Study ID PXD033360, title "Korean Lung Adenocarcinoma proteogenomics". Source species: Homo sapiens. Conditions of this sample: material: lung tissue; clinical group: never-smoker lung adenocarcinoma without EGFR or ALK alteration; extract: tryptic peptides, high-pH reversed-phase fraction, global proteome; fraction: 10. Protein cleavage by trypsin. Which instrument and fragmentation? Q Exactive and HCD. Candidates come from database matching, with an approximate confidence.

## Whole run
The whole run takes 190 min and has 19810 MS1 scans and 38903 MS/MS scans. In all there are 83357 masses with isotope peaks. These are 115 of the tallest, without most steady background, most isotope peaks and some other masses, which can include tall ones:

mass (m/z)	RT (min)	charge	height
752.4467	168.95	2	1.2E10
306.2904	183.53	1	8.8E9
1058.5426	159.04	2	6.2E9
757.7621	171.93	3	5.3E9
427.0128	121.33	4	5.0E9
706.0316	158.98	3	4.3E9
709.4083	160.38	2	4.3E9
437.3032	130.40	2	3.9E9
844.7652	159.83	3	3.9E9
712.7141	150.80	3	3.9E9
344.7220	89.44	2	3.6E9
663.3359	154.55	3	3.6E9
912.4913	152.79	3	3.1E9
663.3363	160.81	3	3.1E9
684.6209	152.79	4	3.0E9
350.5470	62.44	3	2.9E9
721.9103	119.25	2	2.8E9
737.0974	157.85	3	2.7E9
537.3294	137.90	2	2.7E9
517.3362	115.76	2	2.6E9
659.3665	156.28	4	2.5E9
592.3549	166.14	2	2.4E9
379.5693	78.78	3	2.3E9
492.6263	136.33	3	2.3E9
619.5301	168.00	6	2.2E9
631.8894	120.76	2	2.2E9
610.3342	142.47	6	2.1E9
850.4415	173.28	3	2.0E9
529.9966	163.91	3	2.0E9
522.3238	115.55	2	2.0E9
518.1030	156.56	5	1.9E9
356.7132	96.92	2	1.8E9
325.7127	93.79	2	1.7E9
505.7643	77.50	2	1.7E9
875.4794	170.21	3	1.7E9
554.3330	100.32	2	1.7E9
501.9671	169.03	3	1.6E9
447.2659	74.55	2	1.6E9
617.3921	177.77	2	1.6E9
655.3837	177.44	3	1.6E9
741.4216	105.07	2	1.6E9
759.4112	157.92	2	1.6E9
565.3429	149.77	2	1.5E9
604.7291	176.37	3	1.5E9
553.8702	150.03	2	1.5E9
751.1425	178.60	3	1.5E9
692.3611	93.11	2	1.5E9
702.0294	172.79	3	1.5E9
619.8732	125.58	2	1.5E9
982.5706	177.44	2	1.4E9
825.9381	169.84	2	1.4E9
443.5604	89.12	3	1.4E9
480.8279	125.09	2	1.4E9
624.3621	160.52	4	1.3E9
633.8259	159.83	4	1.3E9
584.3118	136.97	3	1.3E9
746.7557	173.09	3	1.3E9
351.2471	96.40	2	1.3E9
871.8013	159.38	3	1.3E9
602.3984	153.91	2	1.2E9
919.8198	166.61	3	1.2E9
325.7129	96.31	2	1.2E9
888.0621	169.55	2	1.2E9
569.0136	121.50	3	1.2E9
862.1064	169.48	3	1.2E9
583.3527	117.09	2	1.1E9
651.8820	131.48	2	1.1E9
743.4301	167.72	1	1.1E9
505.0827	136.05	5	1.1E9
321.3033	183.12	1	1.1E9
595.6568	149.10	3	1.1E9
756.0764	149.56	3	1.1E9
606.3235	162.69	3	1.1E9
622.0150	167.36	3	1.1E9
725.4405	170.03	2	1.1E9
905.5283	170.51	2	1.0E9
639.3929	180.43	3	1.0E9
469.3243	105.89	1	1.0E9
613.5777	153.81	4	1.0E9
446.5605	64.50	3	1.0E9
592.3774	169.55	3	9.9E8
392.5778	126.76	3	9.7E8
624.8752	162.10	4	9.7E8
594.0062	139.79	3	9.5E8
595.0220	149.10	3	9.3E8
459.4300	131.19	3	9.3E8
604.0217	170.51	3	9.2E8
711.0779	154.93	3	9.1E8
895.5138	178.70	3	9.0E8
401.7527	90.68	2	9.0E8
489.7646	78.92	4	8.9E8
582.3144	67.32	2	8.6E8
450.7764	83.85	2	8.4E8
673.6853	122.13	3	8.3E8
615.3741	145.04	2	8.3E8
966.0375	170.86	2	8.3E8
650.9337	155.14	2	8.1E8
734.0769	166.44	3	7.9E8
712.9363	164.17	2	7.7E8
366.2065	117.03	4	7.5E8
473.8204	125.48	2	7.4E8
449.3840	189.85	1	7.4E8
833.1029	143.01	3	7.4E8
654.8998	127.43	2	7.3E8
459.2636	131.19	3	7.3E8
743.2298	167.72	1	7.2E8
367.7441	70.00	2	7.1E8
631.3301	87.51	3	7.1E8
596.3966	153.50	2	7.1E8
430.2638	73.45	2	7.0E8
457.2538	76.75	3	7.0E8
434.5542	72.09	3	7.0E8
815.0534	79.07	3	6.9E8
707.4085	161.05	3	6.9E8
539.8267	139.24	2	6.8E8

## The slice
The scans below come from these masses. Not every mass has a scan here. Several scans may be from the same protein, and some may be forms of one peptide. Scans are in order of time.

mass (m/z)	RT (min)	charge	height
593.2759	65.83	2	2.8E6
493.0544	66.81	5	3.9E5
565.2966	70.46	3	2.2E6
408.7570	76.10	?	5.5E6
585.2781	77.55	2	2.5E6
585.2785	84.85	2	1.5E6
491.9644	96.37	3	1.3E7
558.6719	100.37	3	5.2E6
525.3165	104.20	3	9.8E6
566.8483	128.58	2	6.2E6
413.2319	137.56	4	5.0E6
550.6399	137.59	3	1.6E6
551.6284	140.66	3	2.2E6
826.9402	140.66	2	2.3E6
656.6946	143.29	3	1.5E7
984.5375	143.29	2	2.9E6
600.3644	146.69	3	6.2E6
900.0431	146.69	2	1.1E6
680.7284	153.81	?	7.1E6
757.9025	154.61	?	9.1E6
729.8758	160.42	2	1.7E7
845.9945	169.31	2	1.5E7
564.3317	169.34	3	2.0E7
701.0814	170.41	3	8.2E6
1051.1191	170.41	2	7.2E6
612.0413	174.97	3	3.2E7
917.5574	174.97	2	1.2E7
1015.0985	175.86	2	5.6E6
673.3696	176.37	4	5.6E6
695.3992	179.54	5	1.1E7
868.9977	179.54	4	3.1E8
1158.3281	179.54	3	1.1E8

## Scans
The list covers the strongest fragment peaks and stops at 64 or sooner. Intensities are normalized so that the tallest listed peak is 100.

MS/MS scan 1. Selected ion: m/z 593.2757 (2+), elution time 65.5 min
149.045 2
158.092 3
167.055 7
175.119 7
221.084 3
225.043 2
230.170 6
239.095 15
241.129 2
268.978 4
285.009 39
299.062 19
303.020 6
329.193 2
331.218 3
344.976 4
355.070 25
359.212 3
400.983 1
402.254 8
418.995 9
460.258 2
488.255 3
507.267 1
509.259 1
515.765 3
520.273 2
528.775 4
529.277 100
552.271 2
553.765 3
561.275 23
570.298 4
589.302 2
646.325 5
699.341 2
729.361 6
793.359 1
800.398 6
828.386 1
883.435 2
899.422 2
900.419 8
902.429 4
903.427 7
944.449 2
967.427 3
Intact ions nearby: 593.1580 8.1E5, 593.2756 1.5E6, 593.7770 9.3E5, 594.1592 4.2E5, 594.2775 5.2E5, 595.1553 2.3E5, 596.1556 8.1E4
Peptide call: [+229.1629]-EETGM[+15.9949]AM[+15.9949]R [0.90]
From: Protein-glutamine gamma-glutamyltransferase 2 (TGM2, P21980)
Peak assignments:
561.275: precursor-CH4SO++
175.119: y1
729.361: b5-CH4SO
800.398: b6-CH4SO
230.170: tag ion
646.325: b4
488.255: b2
359.212: b1
331.218: a1
158.092: y1-NH3
329.193: y3-CH4SO
589.302: b3
460.258: a2
793.359: b5

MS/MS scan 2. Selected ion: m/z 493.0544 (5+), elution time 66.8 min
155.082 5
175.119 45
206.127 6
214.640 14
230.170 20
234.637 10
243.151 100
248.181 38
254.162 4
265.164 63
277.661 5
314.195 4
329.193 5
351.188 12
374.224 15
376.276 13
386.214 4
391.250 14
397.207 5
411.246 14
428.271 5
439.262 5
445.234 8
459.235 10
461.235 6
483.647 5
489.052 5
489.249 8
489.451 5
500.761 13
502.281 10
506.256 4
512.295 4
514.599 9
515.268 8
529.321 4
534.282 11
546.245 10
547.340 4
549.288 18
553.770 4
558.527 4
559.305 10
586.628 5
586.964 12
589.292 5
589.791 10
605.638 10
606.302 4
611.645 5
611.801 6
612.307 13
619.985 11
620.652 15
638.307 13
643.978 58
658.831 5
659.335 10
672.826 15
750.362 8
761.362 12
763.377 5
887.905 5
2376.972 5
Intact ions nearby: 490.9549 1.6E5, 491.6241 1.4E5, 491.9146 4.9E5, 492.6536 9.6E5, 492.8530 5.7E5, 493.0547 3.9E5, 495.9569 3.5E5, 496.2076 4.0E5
Peptide call: [+229.1629]-SGQGSDRGSGSRPGIEGDTPRR isolated at M+3 [0.99]
From: Isoform LCRMP-4 of Dihydropyrimidinase-related protein 3 (DPYSL3, Q14195-2)
Peak assignments:
265.164: y4++
643.978: b18+++
175.119: y1
230.170: tag ion
549.288: y10++
374.224: b2
672.826: b12-NH3++
411.246: y3-NH3
214.640: y3++
500.761: y9++
586.964: b16+++ M+1
351.188: y6++
761.362: b6
559.305: b4
459.235: b7++
502.281: b3
605.638: b17+++
514.599: y15+++
489.249: precursor-NH3^5 M+1
206.127: y3-NH3++
489.052: precursor-NH3^5
155.082: int(PG)
397.207: int(PGIE)
489.451: precursor-NH3^5 M+2
428.271: y3
586.628: b16+++
512.295: y4-NH3
529.321: y4
314.195: y2-NH3
254.162: int(RP)

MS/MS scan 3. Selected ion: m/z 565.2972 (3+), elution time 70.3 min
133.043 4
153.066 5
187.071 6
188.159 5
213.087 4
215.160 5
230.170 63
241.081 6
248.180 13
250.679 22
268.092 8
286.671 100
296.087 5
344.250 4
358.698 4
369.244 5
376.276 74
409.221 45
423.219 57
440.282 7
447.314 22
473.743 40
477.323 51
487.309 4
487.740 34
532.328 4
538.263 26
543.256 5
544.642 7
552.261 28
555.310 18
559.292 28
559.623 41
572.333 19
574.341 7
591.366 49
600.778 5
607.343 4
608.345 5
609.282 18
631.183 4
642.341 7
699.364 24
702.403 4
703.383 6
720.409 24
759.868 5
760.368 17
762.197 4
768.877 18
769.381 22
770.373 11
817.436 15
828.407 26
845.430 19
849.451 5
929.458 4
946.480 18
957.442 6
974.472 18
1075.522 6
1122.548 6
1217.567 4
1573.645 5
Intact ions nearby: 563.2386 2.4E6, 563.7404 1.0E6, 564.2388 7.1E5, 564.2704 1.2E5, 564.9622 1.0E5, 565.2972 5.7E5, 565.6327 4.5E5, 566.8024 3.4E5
Peptide call: [+229.1629]-RADSGEEENTK[+229.1629] [0.99]
From: Protein PBDC1 (PBDC1, Q9BVG4)
Peak assignments:
286.671: b3++
376.276: y1
230.170: tag ion
423.219: b6++
477.323: y2
591.366: y3
559.623: precursor-NH3+++
487.740: b7++
552.261: b8++
559.292: precursor-H2O+++
828.407: b6-NH3
720.409: y4
699.364: b5-NH3
845.430: b6
572.333: b3
946.480: a7
555.310: b3-NH3
609.282: b9++
974.472: b7
817.436: a6
642.341: b4-NH3
574.341: y3-NH3
440.282: b2-NH3
1122.548: y8
957.442: b7-NH3
187.071: int(AD)
703.383: y4-NH3
849.451: y5
543.256: b8-H2O++
358.698: b5++
702.403: y4-H2O
1217.567: b9

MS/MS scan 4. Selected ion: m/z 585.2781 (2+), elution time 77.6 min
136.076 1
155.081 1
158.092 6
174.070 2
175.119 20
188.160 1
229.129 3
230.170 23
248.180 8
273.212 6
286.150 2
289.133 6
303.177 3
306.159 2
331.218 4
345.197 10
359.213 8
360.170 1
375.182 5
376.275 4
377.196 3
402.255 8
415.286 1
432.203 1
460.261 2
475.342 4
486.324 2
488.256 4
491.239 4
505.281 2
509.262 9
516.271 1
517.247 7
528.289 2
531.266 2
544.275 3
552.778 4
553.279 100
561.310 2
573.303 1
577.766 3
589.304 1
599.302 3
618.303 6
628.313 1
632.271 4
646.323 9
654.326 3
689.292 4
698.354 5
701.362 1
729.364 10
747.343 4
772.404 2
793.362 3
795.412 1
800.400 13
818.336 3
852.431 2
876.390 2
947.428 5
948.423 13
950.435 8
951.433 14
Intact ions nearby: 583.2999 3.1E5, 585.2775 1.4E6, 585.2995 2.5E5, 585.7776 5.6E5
Against scan 1, the neutral mass is about 16.00 Da lighter. Recurring here: that scan's b1, b2, b3, b4, b5 and y1.
Peptide call: [+229.1629]-EETGM[+15.9949]AMR [0.99]
From: Protein-glutamine gamma-glutamyltransferase 2 (TGM2, P21980)
Peak assignments:
553.279: precursor-CH4SO++
230.170: tag ion
175.119: y1
800.400: b6-CH4SO
729.364: b5-CH4SO
646.323: b4
359.213: b1
618.303: y6-CH4SO
158.092: y1-NH3
289.133: y2-NH3
488.256: b2
331.218: a1
747.343: y7-CH4SO
377.196: y3
793.362: b5
460.261: a2
306.159: y2
561.310: a3
589.304: b3
360.170: y3-NH3
628.313: b4-H2O

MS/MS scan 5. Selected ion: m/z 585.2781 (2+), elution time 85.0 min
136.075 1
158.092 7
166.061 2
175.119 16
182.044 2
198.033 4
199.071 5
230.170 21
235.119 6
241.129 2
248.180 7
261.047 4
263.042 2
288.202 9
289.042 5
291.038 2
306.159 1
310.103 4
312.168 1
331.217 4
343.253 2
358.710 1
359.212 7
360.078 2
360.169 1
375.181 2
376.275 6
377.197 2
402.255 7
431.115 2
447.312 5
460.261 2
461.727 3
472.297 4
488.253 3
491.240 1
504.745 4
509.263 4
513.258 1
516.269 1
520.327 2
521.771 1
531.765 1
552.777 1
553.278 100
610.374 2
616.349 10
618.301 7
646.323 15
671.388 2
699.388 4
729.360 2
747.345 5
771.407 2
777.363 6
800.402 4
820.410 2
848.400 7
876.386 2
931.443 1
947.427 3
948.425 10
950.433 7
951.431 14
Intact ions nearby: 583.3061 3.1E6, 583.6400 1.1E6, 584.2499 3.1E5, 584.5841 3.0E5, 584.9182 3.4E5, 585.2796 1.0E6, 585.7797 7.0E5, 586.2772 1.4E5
The same precursor as scan 4, but 7 min later. The peaks in common include that scan's b1, b2, b4, y1, y2 and y3.
Peptide call: [+229.1629]-EETGM[+15.9949]AMR [0.80]; [+229.1629]-EETGMAM[+15.9949]R [0.20]
From: Protein-glutamine gamma-glutamyltransferase 2 (TGM2, P21980)
Peak assignments (best match):
553.278: precursor-CH4SO++
230.170: tag ion
175.119: y1
646.323: b4
158.092: y1-NH3
359.212: b1
618.301: y6-CH4SO
747.345: y7-CH4SO
331.217: a1
800.402: b6-CH4SO
488.253: b2
729.360: b5-CH4SO
377.197: y3
460.261: a2
931.443: b7-CH4SO
306.159: y2
360.169: y3-NH3

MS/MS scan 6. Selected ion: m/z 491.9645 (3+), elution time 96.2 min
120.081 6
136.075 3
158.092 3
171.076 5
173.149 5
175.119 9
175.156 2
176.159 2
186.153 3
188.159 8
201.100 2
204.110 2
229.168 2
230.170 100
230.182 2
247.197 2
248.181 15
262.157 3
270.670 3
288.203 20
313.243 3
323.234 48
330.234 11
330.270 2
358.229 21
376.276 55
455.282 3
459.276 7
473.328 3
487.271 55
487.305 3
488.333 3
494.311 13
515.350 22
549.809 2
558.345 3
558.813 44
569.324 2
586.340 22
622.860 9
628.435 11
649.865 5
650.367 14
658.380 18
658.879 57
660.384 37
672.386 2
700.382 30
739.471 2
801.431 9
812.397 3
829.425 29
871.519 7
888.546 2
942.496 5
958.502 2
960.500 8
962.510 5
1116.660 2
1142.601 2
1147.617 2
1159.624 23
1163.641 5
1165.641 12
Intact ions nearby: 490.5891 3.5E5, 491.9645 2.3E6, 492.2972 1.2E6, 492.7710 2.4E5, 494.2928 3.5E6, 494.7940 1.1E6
Peptide call: [+229.1629]-QEVNELRK[+229.1629] [0.99]
From: Golgin subfamily B member 1 (GOLGB1, Q14789)
Peak assignments:
230.170: tag ion
376.276: y1
487.271: b2
323.234: y3++
700.382: b4
829.425: b5
586.340: b3
515.350: y2-NH3
358.229: b1
494.311: y6++
330.234: a1
628.435: y3-NH3
801.431: a5
459.276: a2
871.519: y5-NH3
812.397: b5-NH3
558.345: a3
549.809: b7++
888.546: y5
1116.660: y7
672.386: a4

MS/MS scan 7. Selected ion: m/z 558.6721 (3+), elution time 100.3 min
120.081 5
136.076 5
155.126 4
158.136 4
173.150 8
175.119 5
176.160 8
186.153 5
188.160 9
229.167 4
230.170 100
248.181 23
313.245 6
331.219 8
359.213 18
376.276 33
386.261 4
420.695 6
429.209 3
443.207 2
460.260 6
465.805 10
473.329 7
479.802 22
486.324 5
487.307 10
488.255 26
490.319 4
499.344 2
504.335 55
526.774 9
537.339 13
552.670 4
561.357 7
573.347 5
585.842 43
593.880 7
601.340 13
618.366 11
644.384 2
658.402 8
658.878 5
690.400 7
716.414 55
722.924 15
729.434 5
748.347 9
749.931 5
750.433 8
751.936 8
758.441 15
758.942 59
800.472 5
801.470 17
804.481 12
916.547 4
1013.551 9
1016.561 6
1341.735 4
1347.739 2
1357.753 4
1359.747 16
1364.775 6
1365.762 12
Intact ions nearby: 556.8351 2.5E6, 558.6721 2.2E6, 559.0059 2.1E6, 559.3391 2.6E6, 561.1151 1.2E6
Peptide call: [+229.1629]-EELK[+229.1629]PDQK[+229.1629] [0.99]
From: Signal recognition particle subunit SRP68 (SRP68, Q9UHB9)
Peak assignments:
230.170: tag ion
504.335: y2
716.414: y4
585.842: b6++
376.276: y1
488.255: b2
479.802: b4++
359.213: b1
601.340: b3
537.339: y5++
487.307: y2-NH3
331.219: a1
658.402: y7++
593.880: y6++
460.260: a2
486.324: y2-H2O
573.347: a3
552.670: precursor-H2O+++

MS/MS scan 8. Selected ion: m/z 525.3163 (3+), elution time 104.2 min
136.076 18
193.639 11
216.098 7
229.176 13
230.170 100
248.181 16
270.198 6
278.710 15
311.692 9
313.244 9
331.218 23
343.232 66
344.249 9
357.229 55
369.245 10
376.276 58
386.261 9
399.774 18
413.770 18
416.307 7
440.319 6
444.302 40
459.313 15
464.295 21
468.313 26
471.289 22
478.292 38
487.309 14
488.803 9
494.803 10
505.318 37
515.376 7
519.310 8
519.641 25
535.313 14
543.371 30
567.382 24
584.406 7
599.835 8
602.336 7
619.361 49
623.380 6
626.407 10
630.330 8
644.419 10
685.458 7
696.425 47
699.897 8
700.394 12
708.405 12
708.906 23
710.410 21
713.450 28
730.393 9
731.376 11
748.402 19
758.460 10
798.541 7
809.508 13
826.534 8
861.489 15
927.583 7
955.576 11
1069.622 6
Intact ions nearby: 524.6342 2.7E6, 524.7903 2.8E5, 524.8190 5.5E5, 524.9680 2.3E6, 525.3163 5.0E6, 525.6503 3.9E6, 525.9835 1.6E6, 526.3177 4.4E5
Peptide call: [+229.1629]-RVVELENEK[+229.1629] [0.99]
From: Golgin subfamily B member 1 (GOLGB1, Q14789)
Peak assignments:
230.170: tag ion
376.276: y1
357.229: b4++
619.361: y3
696.425: b4-NH3
478.292: b6++
505.318: y2
713.450: b4
468.313: b2-NH3
519.641: precursor-NH3+++
567.382: b3-NH3
748.402: y4
413.770: b5++
861.489: y5
535.313: b7++
487.309: y2-H2O
809.508: b5-NH3
731.376: y4-NH3
193.639: b1++
955.576: b6
730.393: y4-H2O
599.835: b8++
519.310: precursor-H2O+++
826.534: b5
927.583: a6
584.406: b3
798.541: a5
602.336: y3-NH3
685.458: a4
1069.622: b7

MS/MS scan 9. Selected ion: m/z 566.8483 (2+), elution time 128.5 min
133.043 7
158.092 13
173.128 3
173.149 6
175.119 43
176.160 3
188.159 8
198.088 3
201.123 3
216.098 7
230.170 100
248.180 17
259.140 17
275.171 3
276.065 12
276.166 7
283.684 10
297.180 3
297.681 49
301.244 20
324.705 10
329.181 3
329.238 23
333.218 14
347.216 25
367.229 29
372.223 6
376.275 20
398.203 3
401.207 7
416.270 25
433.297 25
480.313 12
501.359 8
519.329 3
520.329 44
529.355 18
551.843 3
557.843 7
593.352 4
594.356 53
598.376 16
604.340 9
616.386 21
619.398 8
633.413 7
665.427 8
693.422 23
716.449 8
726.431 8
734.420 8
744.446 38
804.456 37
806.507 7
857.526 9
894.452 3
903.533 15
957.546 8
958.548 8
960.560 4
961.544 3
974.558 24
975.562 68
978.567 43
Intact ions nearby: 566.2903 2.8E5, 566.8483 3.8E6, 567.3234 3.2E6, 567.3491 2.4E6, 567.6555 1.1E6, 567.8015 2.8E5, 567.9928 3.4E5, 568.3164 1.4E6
Peptide call: [+229.1629]-VSISQLTR [0.99]
From: Golgin subfamily B member 1 (GOLGB1, Q14789)
Peak assignments:
230.170: tag ion
175.119: y1
744.446: b5
804.456: y7
416.270: b2
329.238: b1
616.386: b4
301.244: a1
529.355: b3
259.140: y2-NH3
598.376: b4-H2O
158.092: y1-NH3
604.340: y5
857.526: b6
501.359: a3
726.431: b5-H2O
716.449: a5
276.166: y2
557.843: precursor-H2O++
372.223: y3-NH3
329.181: int(ISQ)

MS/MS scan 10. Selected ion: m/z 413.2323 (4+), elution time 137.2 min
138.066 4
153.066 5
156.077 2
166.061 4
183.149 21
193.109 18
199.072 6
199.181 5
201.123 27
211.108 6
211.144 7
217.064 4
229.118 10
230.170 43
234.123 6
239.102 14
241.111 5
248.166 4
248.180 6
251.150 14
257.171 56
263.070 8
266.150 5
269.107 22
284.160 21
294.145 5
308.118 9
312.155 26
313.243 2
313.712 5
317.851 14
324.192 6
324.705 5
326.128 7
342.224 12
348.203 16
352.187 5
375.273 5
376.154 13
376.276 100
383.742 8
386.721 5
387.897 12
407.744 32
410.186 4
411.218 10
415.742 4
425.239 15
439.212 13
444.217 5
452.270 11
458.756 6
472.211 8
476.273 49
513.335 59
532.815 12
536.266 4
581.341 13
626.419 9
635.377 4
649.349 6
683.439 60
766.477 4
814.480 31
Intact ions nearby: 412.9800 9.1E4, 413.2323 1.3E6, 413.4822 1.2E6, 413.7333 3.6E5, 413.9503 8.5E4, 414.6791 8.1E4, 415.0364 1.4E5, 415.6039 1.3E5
Peptide call: M[+15.9949]DLLPLHMGLHK[+229.1629] [0.99]
From: Protein-glutamine gamma-glutamyltransferase 2 (TGM2, P21980)
Peak assignments:
376.276: y1
683.439: y4
513.335: y2
257.171: y2++
476.273: y6++
230.170: tag ion
407.744: y5++
814.480: y5
201.123: int(DL-CO)
312.155: b3-CH4SO
269.107: int(HM)
183.149: int(LP-CO)
348.203: int(PLH)
425.239: b4-CH4SO
317.851: y6+++
251.150: int(LH)
581.341: y8++
439.212: int(LHMG)
376.154: b3
342.224: y4++
387.897: y8+++
532.815: y7++
229.118: int(DL)
626.419: y3
263.070: b2
211.144: int(LP)
326.128: int(HMG)
649.349: int(PLHMGL)
199.072: b2-CH4SO
313.712: y3++
241.111: int(HM-CO)
536.266: int(PLHMG)
635.377: b6-CH4SO

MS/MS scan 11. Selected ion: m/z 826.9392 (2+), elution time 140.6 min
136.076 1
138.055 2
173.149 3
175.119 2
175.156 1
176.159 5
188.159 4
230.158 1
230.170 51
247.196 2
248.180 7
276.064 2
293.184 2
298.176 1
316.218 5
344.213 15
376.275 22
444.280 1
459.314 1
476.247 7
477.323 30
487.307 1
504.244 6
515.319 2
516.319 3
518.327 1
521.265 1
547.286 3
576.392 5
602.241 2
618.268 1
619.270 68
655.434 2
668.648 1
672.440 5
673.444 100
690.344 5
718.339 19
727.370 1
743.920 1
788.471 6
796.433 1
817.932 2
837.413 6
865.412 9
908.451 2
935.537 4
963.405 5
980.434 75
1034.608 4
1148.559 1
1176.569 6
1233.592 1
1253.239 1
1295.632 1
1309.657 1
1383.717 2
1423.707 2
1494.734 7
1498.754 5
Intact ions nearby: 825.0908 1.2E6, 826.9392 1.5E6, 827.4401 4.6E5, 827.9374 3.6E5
Peptide call: [+229.1629]-NC[+57.0215]DVFDPVTK[+229.1629] [0.99]
From: Influenza virus NS1A-binding protein (IVNS1ABP, Q9Y6Y0)
Peak assignments:
673.444: y4
980.434: b6
619.270: b3
230.170: tag ion
477.323: y2
376.275: y1
718.339: b4
344.213: b1
865.412: b5
476.247: a2
504.244: b2
788.471: y5
837.413: a5
963.405: b6-NH3
690.344: a4
576.392: y3
316.218: a1
935.537: y6
1034.608: y7
655.434: y4-H2O
817.932: precursor-H2O++
276.064: int(C[+57.0215]D)
602.241: b3-NH3
298.176: int(PVT)
1309.657: y9
459.314: y2-H2O

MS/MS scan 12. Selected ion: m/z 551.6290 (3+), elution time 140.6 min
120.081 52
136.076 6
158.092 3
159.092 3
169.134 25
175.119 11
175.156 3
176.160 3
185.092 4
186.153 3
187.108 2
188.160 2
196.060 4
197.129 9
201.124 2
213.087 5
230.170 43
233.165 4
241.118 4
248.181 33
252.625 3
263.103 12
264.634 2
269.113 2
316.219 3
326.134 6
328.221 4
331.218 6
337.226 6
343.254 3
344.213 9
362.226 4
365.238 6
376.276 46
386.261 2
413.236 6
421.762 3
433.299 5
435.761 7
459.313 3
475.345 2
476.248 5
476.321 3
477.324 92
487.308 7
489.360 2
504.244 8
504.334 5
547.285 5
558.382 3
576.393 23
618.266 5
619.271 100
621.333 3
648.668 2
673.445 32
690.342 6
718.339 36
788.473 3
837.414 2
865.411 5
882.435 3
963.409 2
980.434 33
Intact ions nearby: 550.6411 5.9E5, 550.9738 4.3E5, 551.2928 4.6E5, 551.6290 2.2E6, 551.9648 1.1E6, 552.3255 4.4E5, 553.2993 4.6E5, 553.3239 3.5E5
The same neutral mass as scan 11, at another charge and at about the same time. The peaks in common include scan 11's b4, b5, b6, y1, y2, y3, y4 and y5.
Peptide call: [+229.1629]-NC[+57.0215]DVFDPVTK[+229.1629] [0.99]
From: Influenza virus NS1A-binding protein (IVNS1ABP, Q9Y6Y0)
Peak assignments:
619.271: b3
477.324: y2
120.081: immonium F
376.276: y1
230.170: tag ion
718.339: b4
980.434: b6
673.445: y4
169.134: int(PV-CO)
576.393: y3
263.103: int(FD)
344.213: b1
197.129: int(PV)
504.244: b2
337.226: y4++
690.342: a4
865.411: b5
213.087: int(DP)
476.248: a2
328.221: y4-H2O++
185.092: int(DP-CO)
459.313: y2-H2O
316.219: a1
788.473: y5
558.382: y3-H2O
201.124: int(VT)
963.409: b6-NH3
837.414: a5

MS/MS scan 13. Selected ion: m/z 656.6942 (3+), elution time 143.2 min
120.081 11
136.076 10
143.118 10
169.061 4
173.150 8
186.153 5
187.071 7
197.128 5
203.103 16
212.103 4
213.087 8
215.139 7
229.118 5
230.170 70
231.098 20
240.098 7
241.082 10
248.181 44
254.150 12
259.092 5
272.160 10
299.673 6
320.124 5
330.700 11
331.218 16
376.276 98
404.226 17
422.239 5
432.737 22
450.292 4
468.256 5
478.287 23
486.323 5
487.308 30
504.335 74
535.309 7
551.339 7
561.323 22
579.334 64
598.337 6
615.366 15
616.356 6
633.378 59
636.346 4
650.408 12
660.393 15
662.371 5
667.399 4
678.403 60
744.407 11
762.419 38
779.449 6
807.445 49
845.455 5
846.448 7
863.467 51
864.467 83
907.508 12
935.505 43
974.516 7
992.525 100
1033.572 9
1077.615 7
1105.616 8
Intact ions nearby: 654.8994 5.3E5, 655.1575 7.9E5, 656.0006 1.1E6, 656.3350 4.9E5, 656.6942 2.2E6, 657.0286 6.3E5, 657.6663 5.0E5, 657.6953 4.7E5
Peptide call: [+229.1629]-TFTVEGAGLTEEQK[+229.1629] [0.99]
From: Protein-glutamine gamma-glutamyltransferase 2 (TGM2, P21980)
Peak assignments:
992.525: b8
376.276: y1
864.467: b6
504.335: y2
230.170: tag ion
579.334: b3
678.403: b4
633.378: y3
863.467: y5
807.445: b5
935.505: b7
762.419: y4
487.308: y2-NH3
478.287: b2
561.323: b3-H2O
231.098: int(TE)
331.218: b1
203.103: int(TE-CO)
615.366: y3-H2O
660.393: b4-H2O
254.150: int(GLT-H2O)
650.408: a4
907.508: a7
744.407: y4-H2O
120.081: immonium F
241.082: int(EE-H2O)
272.160: int(GLT)
1033.572: y7
213.087: int(TE-H2O)
1105.616: b9
551.339: a3
187.071: int(EG)
215.139: int(LT)
1077.615: a9
846.448: b6-H2O
974.516: b8-H2O
779.449: a5
616.356: y3-NH3
229.118: int(VE)
845.455: y5-H2O
197.128: int(LT-H2O)
259.092: int(EE)
486.323: y2-H2O
169.061: int(EG-H2O)
450.292: a2

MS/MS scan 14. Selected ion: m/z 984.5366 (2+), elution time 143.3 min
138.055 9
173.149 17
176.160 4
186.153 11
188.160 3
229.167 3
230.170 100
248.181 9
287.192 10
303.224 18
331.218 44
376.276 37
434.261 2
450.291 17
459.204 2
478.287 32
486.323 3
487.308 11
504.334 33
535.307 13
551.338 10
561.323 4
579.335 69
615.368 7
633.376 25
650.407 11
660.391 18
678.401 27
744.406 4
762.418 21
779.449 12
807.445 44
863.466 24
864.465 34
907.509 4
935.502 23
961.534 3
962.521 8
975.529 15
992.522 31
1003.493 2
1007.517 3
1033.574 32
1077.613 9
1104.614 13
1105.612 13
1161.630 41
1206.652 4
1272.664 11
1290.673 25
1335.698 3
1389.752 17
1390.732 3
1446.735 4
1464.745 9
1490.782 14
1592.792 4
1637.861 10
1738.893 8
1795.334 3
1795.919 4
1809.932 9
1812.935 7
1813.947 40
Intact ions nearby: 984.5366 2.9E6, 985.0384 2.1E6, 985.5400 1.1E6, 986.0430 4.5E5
Same neutral mass as scan 13, in a different charge state and at about the same time. Recurring here: that scan's b8, b9, y1, y2, y3, y4, y5 and y7.
Peptide call: [+229.1629]-TFTVEGAGLTEEQK[+229.1629] [0.99]
From: Protein-glutamine gamma-glutamyltransferase 2 (TGM2, P21980)
Peak assignments:
230.170: tag ion
579.335: b3
807.445: b5
331.218: b1
1161.630: y9
376.276: y1
864.465: b6
504.334: y2
1033.574: y7
478.287: b2
992.522: b8
678.401: b4
1290.673: y10
633.376: y3
863.466: y5
935.502: b7
762.418: y4
660.391: b4-H2O
303.224: a1
450.291: a2
1389.752: y11
975.529: precursor-H2O++
1490.782: y12
1105.612: b9
1104.614: y8
779.449: a5
487.308: y2-NH3
1272.664: y10-H2O
650.407: a4
551.338: a3
1637.861: y13
1464.745: b12
1077.613: a9
615.368: y3-H2O
1446.735: b12-H2O
907.509: a7
1592.792: b13
1206.652: b10
744.406: y4-H2O
561.323: b3-H2O
1335.698: b11
486.323: y2-H2O

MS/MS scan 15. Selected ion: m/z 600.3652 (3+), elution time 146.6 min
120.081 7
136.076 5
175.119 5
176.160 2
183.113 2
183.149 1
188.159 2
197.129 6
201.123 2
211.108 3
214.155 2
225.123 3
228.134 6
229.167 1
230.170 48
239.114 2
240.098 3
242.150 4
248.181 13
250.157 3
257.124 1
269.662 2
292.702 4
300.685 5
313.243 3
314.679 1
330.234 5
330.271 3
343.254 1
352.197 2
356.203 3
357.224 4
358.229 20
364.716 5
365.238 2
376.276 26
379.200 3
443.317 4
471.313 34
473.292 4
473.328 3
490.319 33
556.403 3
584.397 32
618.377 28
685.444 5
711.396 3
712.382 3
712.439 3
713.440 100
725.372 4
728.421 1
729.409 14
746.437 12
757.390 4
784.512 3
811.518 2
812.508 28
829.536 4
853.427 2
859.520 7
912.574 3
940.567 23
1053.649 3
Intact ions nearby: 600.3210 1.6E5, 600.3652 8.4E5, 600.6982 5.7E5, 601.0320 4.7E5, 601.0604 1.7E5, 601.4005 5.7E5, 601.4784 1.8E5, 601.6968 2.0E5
Peptide call: [+229.1629]-QLLEVQLQQNK[+229.1629] [0.99]
From: Golgin subfamily B member 1 (GOLGB1, Q14789)
Peak assignments:
713.440: b4
230.170: tag ion
471.313: b2
490.319: y2
584.397: b3
618.377: y3
812.508: b5
376.276: y1
940.567: b6
358.229: b1
729.409: y4-NH3
746.437: y4
859.520: y5
228.134: int(VQ)
685.444: a4
330.234: a1
473.292: y2-NH3
443.317: a2
242.150: int(QL)
784.512: a5
556.403: a3
912.574: a6
1053.649: b7
214.155: int(QL-CO)
728.421: y4-H2O
257.124: int(QQ)

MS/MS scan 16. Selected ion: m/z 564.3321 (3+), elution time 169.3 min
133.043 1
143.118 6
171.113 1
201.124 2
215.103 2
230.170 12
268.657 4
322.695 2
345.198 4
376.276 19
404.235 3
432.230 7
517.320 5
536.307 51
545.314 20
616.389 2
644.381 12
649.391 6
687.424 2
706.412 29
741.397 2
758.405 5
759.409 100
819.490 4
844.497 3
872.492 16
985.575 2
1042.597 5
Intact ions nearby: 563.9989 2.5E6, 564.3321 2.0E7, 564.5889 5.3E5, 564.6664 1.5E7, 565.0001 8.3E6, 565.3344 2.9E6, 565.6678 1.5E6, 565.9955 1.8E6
Peptide call: [+229.1629]-DSLVDIIGIC[+57.0215]K[+229.1629] [0.99]
From: Replication protein A 70 kDa DNA-binding subunit (RPA1, P27694)
Peak assignments:
759.409: b5
536.307: y2
706.412: y4
545.314: b3
376.276: y1
872.492: b6
230.170: tag ion
644.381: b4
432.230: b2
143.118: int(IG-CO)
649.391: y3
1042.597: b8
517.320: a3
268.657: y2++
345.198: b1
819.490: y5
844.497: a6
404.235: a2
616.389: a4
985.575: b7
215.103: int(VD)
741.397: b5-H2O
201.124: int(SL)
133.043: immonium C(cam)
171.113: int(IG)

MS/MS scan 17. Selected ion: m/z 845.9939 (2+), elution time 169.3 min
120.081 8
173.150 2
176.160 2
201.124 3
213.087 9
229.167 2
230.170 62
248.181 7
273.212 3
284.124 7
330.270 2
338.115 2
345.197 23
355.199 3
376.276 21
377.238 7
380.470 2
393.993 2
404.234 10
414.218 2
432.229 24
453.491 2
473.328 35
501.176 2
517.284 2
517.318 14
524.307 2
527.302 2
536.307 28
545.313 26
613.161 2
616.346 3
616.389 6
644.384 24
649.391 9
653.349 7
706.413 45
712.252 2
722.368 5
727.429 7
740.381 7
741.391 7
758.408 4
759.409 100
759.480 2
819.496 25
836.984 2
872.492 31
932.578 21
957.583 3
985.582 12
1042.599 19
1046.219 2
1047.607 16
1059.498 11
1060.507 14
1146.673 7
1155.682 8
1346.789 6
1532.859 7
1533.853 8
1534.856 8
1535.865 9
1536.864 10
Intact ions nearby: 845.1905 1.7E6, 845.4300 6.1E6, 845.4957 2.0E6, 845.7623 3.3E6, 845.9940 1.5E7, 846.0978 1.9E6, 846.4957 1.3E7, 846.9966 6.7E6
Same neutral mass as scan 16, in a different charge state and at about the same time. Recurring here: that scan's b6, b7, b8, y1, y2, y3, y4 and y5.
Peptide call: [+229.1629]-DSLVDIIGIC[+57.0215]K[+229.1629] [0.99]
From: Replication protein A 70 kDa DNA-binding subunit (RPA1, P27694)
Peak assignments:
759.409: b5
230.170: tag ion
706.413: y4
872.492: b6
536.307: y2
545.313: b3
819.496: y5
644.384: b4
432.229: b2
345.197: b1
376.276: y1
932.578: y6
1042.599: b8
1047.607: y7
517.318: a3
985.582: b7
404.234: a2
649.391: y3
1155.682: b9
741.391: b5-H2O
1146.673: y8
1346.789: y10
616.389: a4
957.583: a7
201.124: int(SL)
836.984: precursor-H2O++
527.302: b3-H2O
414.218: b2-H2O
524.307: y7++

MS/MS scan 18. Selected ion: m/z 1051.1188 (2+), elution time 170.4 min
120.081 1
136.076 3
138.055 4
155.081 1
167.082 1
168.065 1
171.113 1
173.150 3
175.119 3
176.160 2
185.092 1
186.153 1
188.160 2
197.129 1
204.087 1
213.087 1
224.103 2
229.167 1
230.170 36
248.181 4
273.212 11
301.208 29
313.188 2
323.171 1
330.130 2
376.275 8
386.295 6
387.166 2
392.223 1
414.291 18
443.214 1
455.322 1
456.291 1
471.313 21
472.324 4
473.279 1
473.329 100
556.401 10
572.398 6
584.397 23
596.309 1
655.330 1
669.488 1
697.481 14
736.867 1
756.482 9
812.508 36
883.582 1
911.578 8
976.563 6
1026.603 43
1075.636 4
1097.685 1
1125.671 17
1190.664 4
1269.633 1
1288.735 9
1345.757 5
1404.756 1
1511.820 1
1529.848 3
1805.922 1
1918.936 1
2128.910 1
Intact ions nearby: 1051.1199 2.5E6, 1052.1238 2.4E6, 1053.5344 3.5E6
Peptide call: [+229.1629]-AIGLLDVDVYGPSVPK[+229.1629] [0.99]
From: Iron-sulfur cluster transfer protein NUBPL (NUBPL, Q8TB37)
Peak assignments:
473.329: y2
1026.603: b8
812.508: b6
230.170: tag ion
301.208: b1
584.397: b4
471.313: b3
414.291: b2
1125.671: b9
697.481: b5
273.212: a1
556.401: a4
756.482: y5
1288.735: b10
911.578: b7
376.275: y1
976.563: y7
572.398: y3
386.295: a2
1345.757: b11
1075.636: y8
1190.664: y9
136.076: immonium Y
1529.848: b13
330.130: int(DVD)
883.582: a7
167.082: int(PS-H2O)
185.092: int(PS)
1404.756: y11
171.113: int(IG)
155.081: int(GP)
443.214: int(LDVD)
1511.820: b13-H2O
669.488: a5
197.129: int(VP)

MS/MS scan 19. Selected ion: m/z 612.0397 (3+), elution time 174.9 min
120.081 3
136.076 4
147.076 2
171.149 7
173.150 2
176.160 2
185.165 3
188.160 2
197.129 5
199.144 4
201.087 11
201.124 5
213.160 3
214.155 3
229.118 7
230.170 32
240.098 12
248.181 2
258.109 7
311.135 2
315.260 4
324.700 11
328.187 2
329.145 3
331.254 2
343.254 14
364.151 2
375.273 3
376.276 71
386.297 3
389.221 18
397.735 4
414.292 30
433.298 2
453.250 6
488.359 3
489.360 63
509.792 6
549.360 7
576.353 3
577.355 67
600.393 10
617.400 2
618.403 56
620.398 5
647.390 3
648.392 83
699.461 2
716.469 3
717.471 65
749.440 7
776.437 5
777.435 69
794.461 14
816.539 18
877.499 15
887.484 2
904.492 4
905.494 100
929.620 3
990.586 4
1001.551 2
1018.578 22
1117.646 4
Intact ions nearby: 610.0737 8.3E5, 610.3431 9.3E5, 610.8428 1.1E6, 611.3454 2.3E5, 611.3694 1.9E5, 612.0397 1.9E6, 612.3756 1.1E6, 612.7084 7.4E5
Peptide call: [+229.1629]-LAYAEQLVVELK[+229.1629] [0.99]
From: Golgin subfamily B member 1 (GOLGB1, Q14789)
Peak assignments:
905.494: b6
648.392: b4
376.276: y1
777.435: b5
577.355: b3
717.471: y4
489.360: y2
618.403: y3
230.170: tag ion
414.292: b2
1018.578: b7
816.539: y5
877.499: a6
343.254: b1
240.098: int(EQ-H2O)
201.087: int(AE)
600.393: y3-H2O
749.440: a5
171.149: int(VV-CO)
258.109: int(EQ)
229.118: int(VE)
549.360: a3
201.124: int(VE-CO)
620.398: a4
136.076: immonium Y
1117.646: b8
315.260: a1
990.586: a7
199.144: int(VV)
185.165: int(LV-CO)
213.160: int(LV)
386.297: a2
329.145: int(AEQ)
929.620: y6
887.484: b6-H2O
1001.551: b7-NH3
311.135: int(AEQ-H2O)
699.461: y4-H2O
364.151: int(YAE)
328.187: int(VVE)

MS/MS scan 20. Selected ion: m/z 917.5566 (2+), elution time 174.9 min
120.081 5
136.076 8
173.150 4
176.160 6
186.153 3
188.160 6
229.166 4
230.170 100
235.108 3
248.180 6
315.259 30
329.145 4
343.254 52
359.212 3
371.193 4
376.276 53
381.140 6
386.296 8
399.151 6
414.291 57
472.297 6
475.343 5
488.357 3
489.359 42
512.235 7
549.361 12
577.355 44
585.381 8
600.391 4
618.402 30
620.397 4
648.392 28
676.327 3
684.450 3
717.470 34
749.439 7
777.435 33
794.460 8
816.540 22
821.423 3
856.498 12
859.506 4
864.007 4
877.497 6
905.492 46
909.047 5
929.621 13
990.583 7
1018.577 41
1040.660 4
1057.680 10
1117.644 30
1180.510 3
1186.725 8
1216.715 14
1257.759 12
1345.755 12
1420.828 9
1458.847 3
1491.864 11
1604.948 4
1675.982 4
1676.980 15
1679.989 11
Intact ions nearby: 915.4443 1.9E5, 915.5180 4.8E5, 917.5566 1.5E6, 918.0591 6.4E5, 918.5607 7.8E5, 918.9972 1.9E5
Same neutral mass as scan 19, in a different charge state and at about the same time. The peaks in common include that scan's b7, b8, y1, y2, y3, y4, y5 and y6.
Peptide call: [+229.1629]-LAYAEQLVVELK[+229.1629] [0.99]
From: Golgin subfamily B member 1 (GOLGB1, Q14789)
Peak assignments:
230.170: tag ion
414.291: b2
376.276: y1
343.254: b1
905.492: b6
577.355: b3
489.359: y2
1018.577: b7
717.470: y4
777.435: b5
618.402: y3
315.259: a1
1117.644: b8
648.392: b4
816.540: y5
1216.715: b9
929.621: y6
549.361: a3
1345.755: b10
1257.759: y9
1491.864: y11
1057.680: y7
1420.828: y10
1186.725: y8
386.296: a2
136.076: immonium Y
749.439: a5
990.583: a7
877.497: a6
909.047: precursor-NH3++
600.391: y3-H2O
1040.660: y7-NH3
329.145: int(AEQ)
620.397: a4
371.193: int(EQL)
1458.847: b11
235.108: int(AY)

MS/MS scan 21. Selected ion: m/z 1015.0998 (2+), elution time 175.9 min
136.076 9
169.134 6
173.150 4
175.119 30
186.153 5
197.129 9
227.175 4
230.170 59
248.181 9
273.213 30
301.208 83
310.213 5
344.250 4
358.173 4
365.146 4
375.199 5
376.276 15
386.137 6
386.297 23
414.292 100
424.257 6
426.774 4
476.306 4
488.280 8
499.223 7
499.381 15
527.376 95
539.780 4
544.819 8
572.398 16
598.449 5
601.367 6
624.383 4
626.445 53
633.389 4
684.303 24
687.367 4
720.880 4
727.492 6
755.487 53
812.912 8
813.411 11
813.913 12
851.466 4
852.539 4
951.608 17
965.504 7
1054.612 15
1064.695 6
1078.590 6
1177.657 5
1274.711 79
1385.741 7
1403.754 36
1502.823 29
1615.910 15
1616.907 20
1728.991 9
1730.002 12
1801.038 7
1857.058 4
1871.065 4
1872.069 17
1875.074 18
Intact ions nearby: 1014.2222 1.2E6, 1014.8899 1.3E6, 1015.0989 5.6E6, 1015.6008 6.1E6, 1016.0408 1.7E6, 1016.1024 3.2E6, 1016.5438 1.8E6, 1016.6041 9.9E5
Peptide call: [+229.1629]-ALLVEPVINSYLLAER [0.99]
From: Protein-glutamine gamma-glutamyltransferase 2 (TGM2, P21980)
Peak assignments:
414.292: b2
527.376: b3
301.208: b1
1274.711: y11
230.170: tag ion
626.445: b4
755.487: b5
1403.754: y12
273.213: a1
175.119: y1
1502.823: y13
386.297: a2
1616.907: y14 M+1
951.608: b7
499.381: a3
1615.910: y14
1730.002: y15 M+1
197.129: int(PV)
136.076: immonium Y
1728.991: y15
488.280: y4
1385.741: y12-H2O
965.504: y8
1078.590: y9
601.367: y5
424.257: int(PVIN)
169.134: int(PV-CO)
727.492: a5
1064.695: b8
375.199: y3
310.213: int(PVI)
598.449: a4
1177.657: y10
852.539: b6
365.146: int(NSY)
227.175: int(LL)
358.173: y3-NH3
851.466: y7

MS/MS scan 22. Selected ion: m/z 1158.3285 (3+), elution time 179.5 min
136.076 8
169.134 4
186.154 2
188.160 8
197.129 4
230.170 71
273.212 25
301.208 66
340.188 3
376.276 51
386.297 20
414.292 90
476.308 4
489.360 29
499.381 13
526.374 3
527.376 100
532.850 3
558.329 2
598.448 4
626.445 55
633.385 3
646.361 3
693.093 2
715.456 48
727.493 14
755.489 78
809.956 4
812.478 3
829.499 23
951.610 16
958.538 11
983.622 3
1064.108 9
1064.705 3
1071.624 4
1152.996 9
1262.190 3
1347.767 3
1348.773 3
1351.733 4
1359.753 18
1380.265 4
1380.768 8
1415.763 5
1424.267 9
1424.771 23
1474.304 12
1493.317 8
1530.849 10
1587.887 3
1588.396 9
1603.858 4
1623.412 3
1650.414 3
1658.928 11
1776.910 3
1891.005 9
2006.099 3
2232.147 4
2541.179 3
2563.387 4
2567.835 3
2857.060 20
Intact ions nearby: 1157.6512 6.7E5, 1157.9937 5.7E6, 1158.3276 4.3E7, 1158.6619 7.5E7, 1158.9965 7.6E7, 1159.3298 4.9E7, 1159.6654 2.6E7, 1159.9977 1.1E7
Relative to scan 21, the neutral mass is about 1443.78 Da heavier. The peaks in common include that scan's b1, b2, b3, b4, b5 and b7.
Peptide call: [+229.1629]-ALLVEPVINSYLLAERDLYLENPEIK[+229.1629] [0.99]
From: Protein-glutamine gamma-glutamyltransferase 2 (TGM2, P21980)
Peak assignments:
527.376: b3
414.292: b2
755.489: b5
230.170: tag ion
301.208: b1
626.445: b4
376.276: y1
715.456: y4
489.360: y2
273.212: a1
829.499: y5
1424.771: y22++ M+1
386.297: a2
1359.753: y21++
951.610: b7
727.493: a5
499.381: a3
958.538: y6
1424.267: y22++
136.076: immonium Y
1415.763: y22-NH3++
1071.624: y7
809.956: y11++
169.134: int(PV-CO)
598.448: a4
197.129: int(PV)
1348.773: y9 M+1
1347.767: y9
812.478: y5-NH3
340.188: int(PEI)

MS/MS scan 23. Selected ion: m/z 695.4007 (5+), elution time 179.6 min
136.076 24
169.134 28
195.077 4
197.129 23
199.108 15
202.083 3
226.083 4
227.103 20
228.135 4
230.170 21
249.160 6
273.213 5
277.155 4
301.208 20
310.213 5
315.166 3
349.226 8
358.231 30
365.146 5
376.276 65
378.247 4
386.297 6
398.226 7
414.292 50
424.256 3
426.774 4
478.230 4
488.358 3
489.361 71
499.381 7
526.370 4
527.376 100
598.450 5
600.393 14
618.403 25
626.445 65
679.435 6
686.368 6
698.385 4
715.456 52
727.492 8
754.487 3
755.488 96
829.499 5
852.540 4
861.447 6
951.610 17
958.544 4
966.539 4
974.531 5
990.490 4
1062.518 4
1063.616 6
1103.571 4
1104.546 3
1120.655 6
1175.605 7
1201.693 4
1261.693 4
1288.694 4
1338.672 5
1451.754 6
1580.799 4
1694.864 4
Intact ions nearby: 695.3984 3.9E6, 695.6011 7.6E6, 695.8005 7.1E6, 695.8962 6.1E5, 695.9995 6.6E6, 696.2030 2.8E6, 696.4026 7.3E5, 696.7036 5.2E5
Same neutral mass as scan 22, in a different charge state and at about the same time. Recurring here: that scan's b4, b5, b7, y1, y2, y4, y5 and y6.
Peptide call: [+229.1629]-ALLVEPVINSYLLAERDLYLENPEIK[+229.1629] [0.99]
From: Protein-glutamine gamma-glutamyltransferase 2 (TGM2, P21980)
Peak assignments:
527.376: b3
755.488: b5
489.361: y2
376.276: y1
626.445: b4
715.456: y4
414.292: b2
358.231: y4++
169.134: int(PV-CO)
618.403: y3
136.076: immonium Y
197.129: int(PV)
230.170: tag ion
301.208: b1
227.103: int(EP)
951.610: b7
199.108: int(EP-CO)
600.393: y3-H2O
349.226: y4-H2O++
727.492: a5
499.381: a3
386.297: a2
1063.616: b17++
249.160: int(YL-CO)
829.499: y5
365.146: int(NSY)
273.213: a1
598.450: a4
310.213: int(PVI)
1261.693: y19++
852.540: b6
228.135: int(IN)
958.544: y6
478.230: int(INSY)
277.155: int(YL)
1201.693: b19++
966.539: y14++
424.256: int(PVIN)
315.166: int(INS)
202.083: int(NS)

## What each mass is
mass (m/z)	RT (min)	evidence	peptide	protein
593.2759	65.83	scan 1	[+229.1629]-EETGM[+15.9949]AM[+15.9949]R	TGM2
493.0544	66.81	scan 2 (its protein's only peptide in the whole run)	[+229.1629]-SGQGSDRGSGSRPGIEGDTPRR isolated at M+3	DPYSL3 (rests on one peptide)
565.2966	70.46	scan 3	[+229.1629]-RADSGEEENTK[+229.1629]	PBDC1
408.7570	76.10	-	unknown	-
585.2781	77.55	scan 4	[+229.1629]-EETGM[+15.9949]AMR	TGM2
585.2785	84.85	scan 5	[+229.1629]-EETGM[+15.9949]AMR (site uncertain)	TGM2
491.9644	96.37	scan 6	[+229.1629]-QEVNELRK[+229.1629]	GOLGB1
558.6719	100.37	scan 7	[+229.1629]-EELK[+229.1629]PDQK[+229.1629]	SRP68
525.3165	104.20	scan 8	[+229.1629]-RVVELENEK[+229.1629]	GOLGB1
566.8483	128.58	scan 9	[+229.1629]-VSISQLTR	GOLGB1
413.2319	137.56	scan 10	M[+15.9949]DLLPLHMGLHK[+229.1629]	TGM2
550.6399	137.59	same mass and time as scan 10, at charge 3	M[+15.9949]DLLPLHMGLHK[+229.1629]	TGM2
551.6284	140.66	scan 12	[+229.1629]-NC[+57.0215]DVFDPVTK[+229.1629]	IVNS1ABP
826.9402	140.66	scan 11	[+229.1629]-NC[+57.0215]DVFDPVTK[+229.1629]	IVNS1ABP
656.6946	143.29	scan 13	[+229.1629]-TFTVEGAGLTEEQK[+229.1629]	TGM2
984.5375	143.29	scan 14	[+229.1629]-TFTVEGAGLTEEQK[+229.1629]	TGM2
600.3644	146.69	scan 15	[+229.1629]-QLLEVQLQQNK[+229.1629]	GOLGB1
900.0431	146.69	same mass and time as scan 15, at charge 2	[+229.1629]-QLLEVQLQQNK[+229.1629]	GOLGB1
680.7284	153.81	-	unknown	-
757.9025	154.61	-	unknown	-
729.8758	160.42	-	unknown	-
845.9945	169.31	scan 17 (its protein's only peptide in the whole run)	[+229.1629]-DSLVDIIGIC[+57.0215]K[+229.1629]	RPA1 (rests on one peptide)
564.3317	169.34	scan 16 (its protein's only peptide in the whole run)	[+229.1629]-DSLVDIIGIC[+57.0215]K[+229.1629]	RPA1 (rests on one peptide)
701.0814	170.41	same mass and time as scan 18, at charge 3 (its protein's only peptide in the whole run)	[+229.1629]-AIGLLDVDVYGPSVPK[+229.1629]	NUBPL (rests on one peptide)
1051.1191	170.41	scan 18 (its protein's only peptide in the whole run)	[+229.1629]-AIGLLDVDVYGPSVPK[+229.1629]	NUBPL (rests on one peptide)
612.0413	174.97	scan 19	[+229.1629]-LAYAEQLVVELK[+229.1629]	GOLGB1
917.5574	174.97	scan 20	[+229.1629]-LAYAEQLVVELK[+229.1629]	GOLGB1
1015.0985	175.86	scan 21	[+229.1629]-ALLVEPVINSYLLAER	TGM2
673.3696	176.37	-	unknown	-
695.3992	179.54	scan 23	[+229.1629]-ALLVEPVINSYLLAERDLYLENPEIK[+229.1629]	TGM2
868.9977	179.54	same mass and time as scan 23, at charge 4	[+229.1629]-ALLVEPVINSYLLAERDLYLENPEIK[+229.1629]	TGM2
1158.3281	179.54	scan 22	[+229.1629]-ALLVEPVINSYLLAERDLYLENPEIK[+229.1629]	TGM2

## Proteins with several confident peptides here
- Scans 1, 4, 5, 10, 13, 14, 21, 22 and 23: 5 peptides of Protein-glutamine gamma-glutamyltransferase 2 (TGM2, P21980). These scans cover residues 469-476, 565-590, 621-634 and 652-663 of its 687 residues.
- Scans 6, 8, 9, 15, 19 and 20: 5 peptides of Golgin subfamily B member 1 (GOLGB1, Q14789). These scans cover residues 54-65, 476-484, 2553-2563, 2609-2616 and 3148-3155 of its 3259 residues.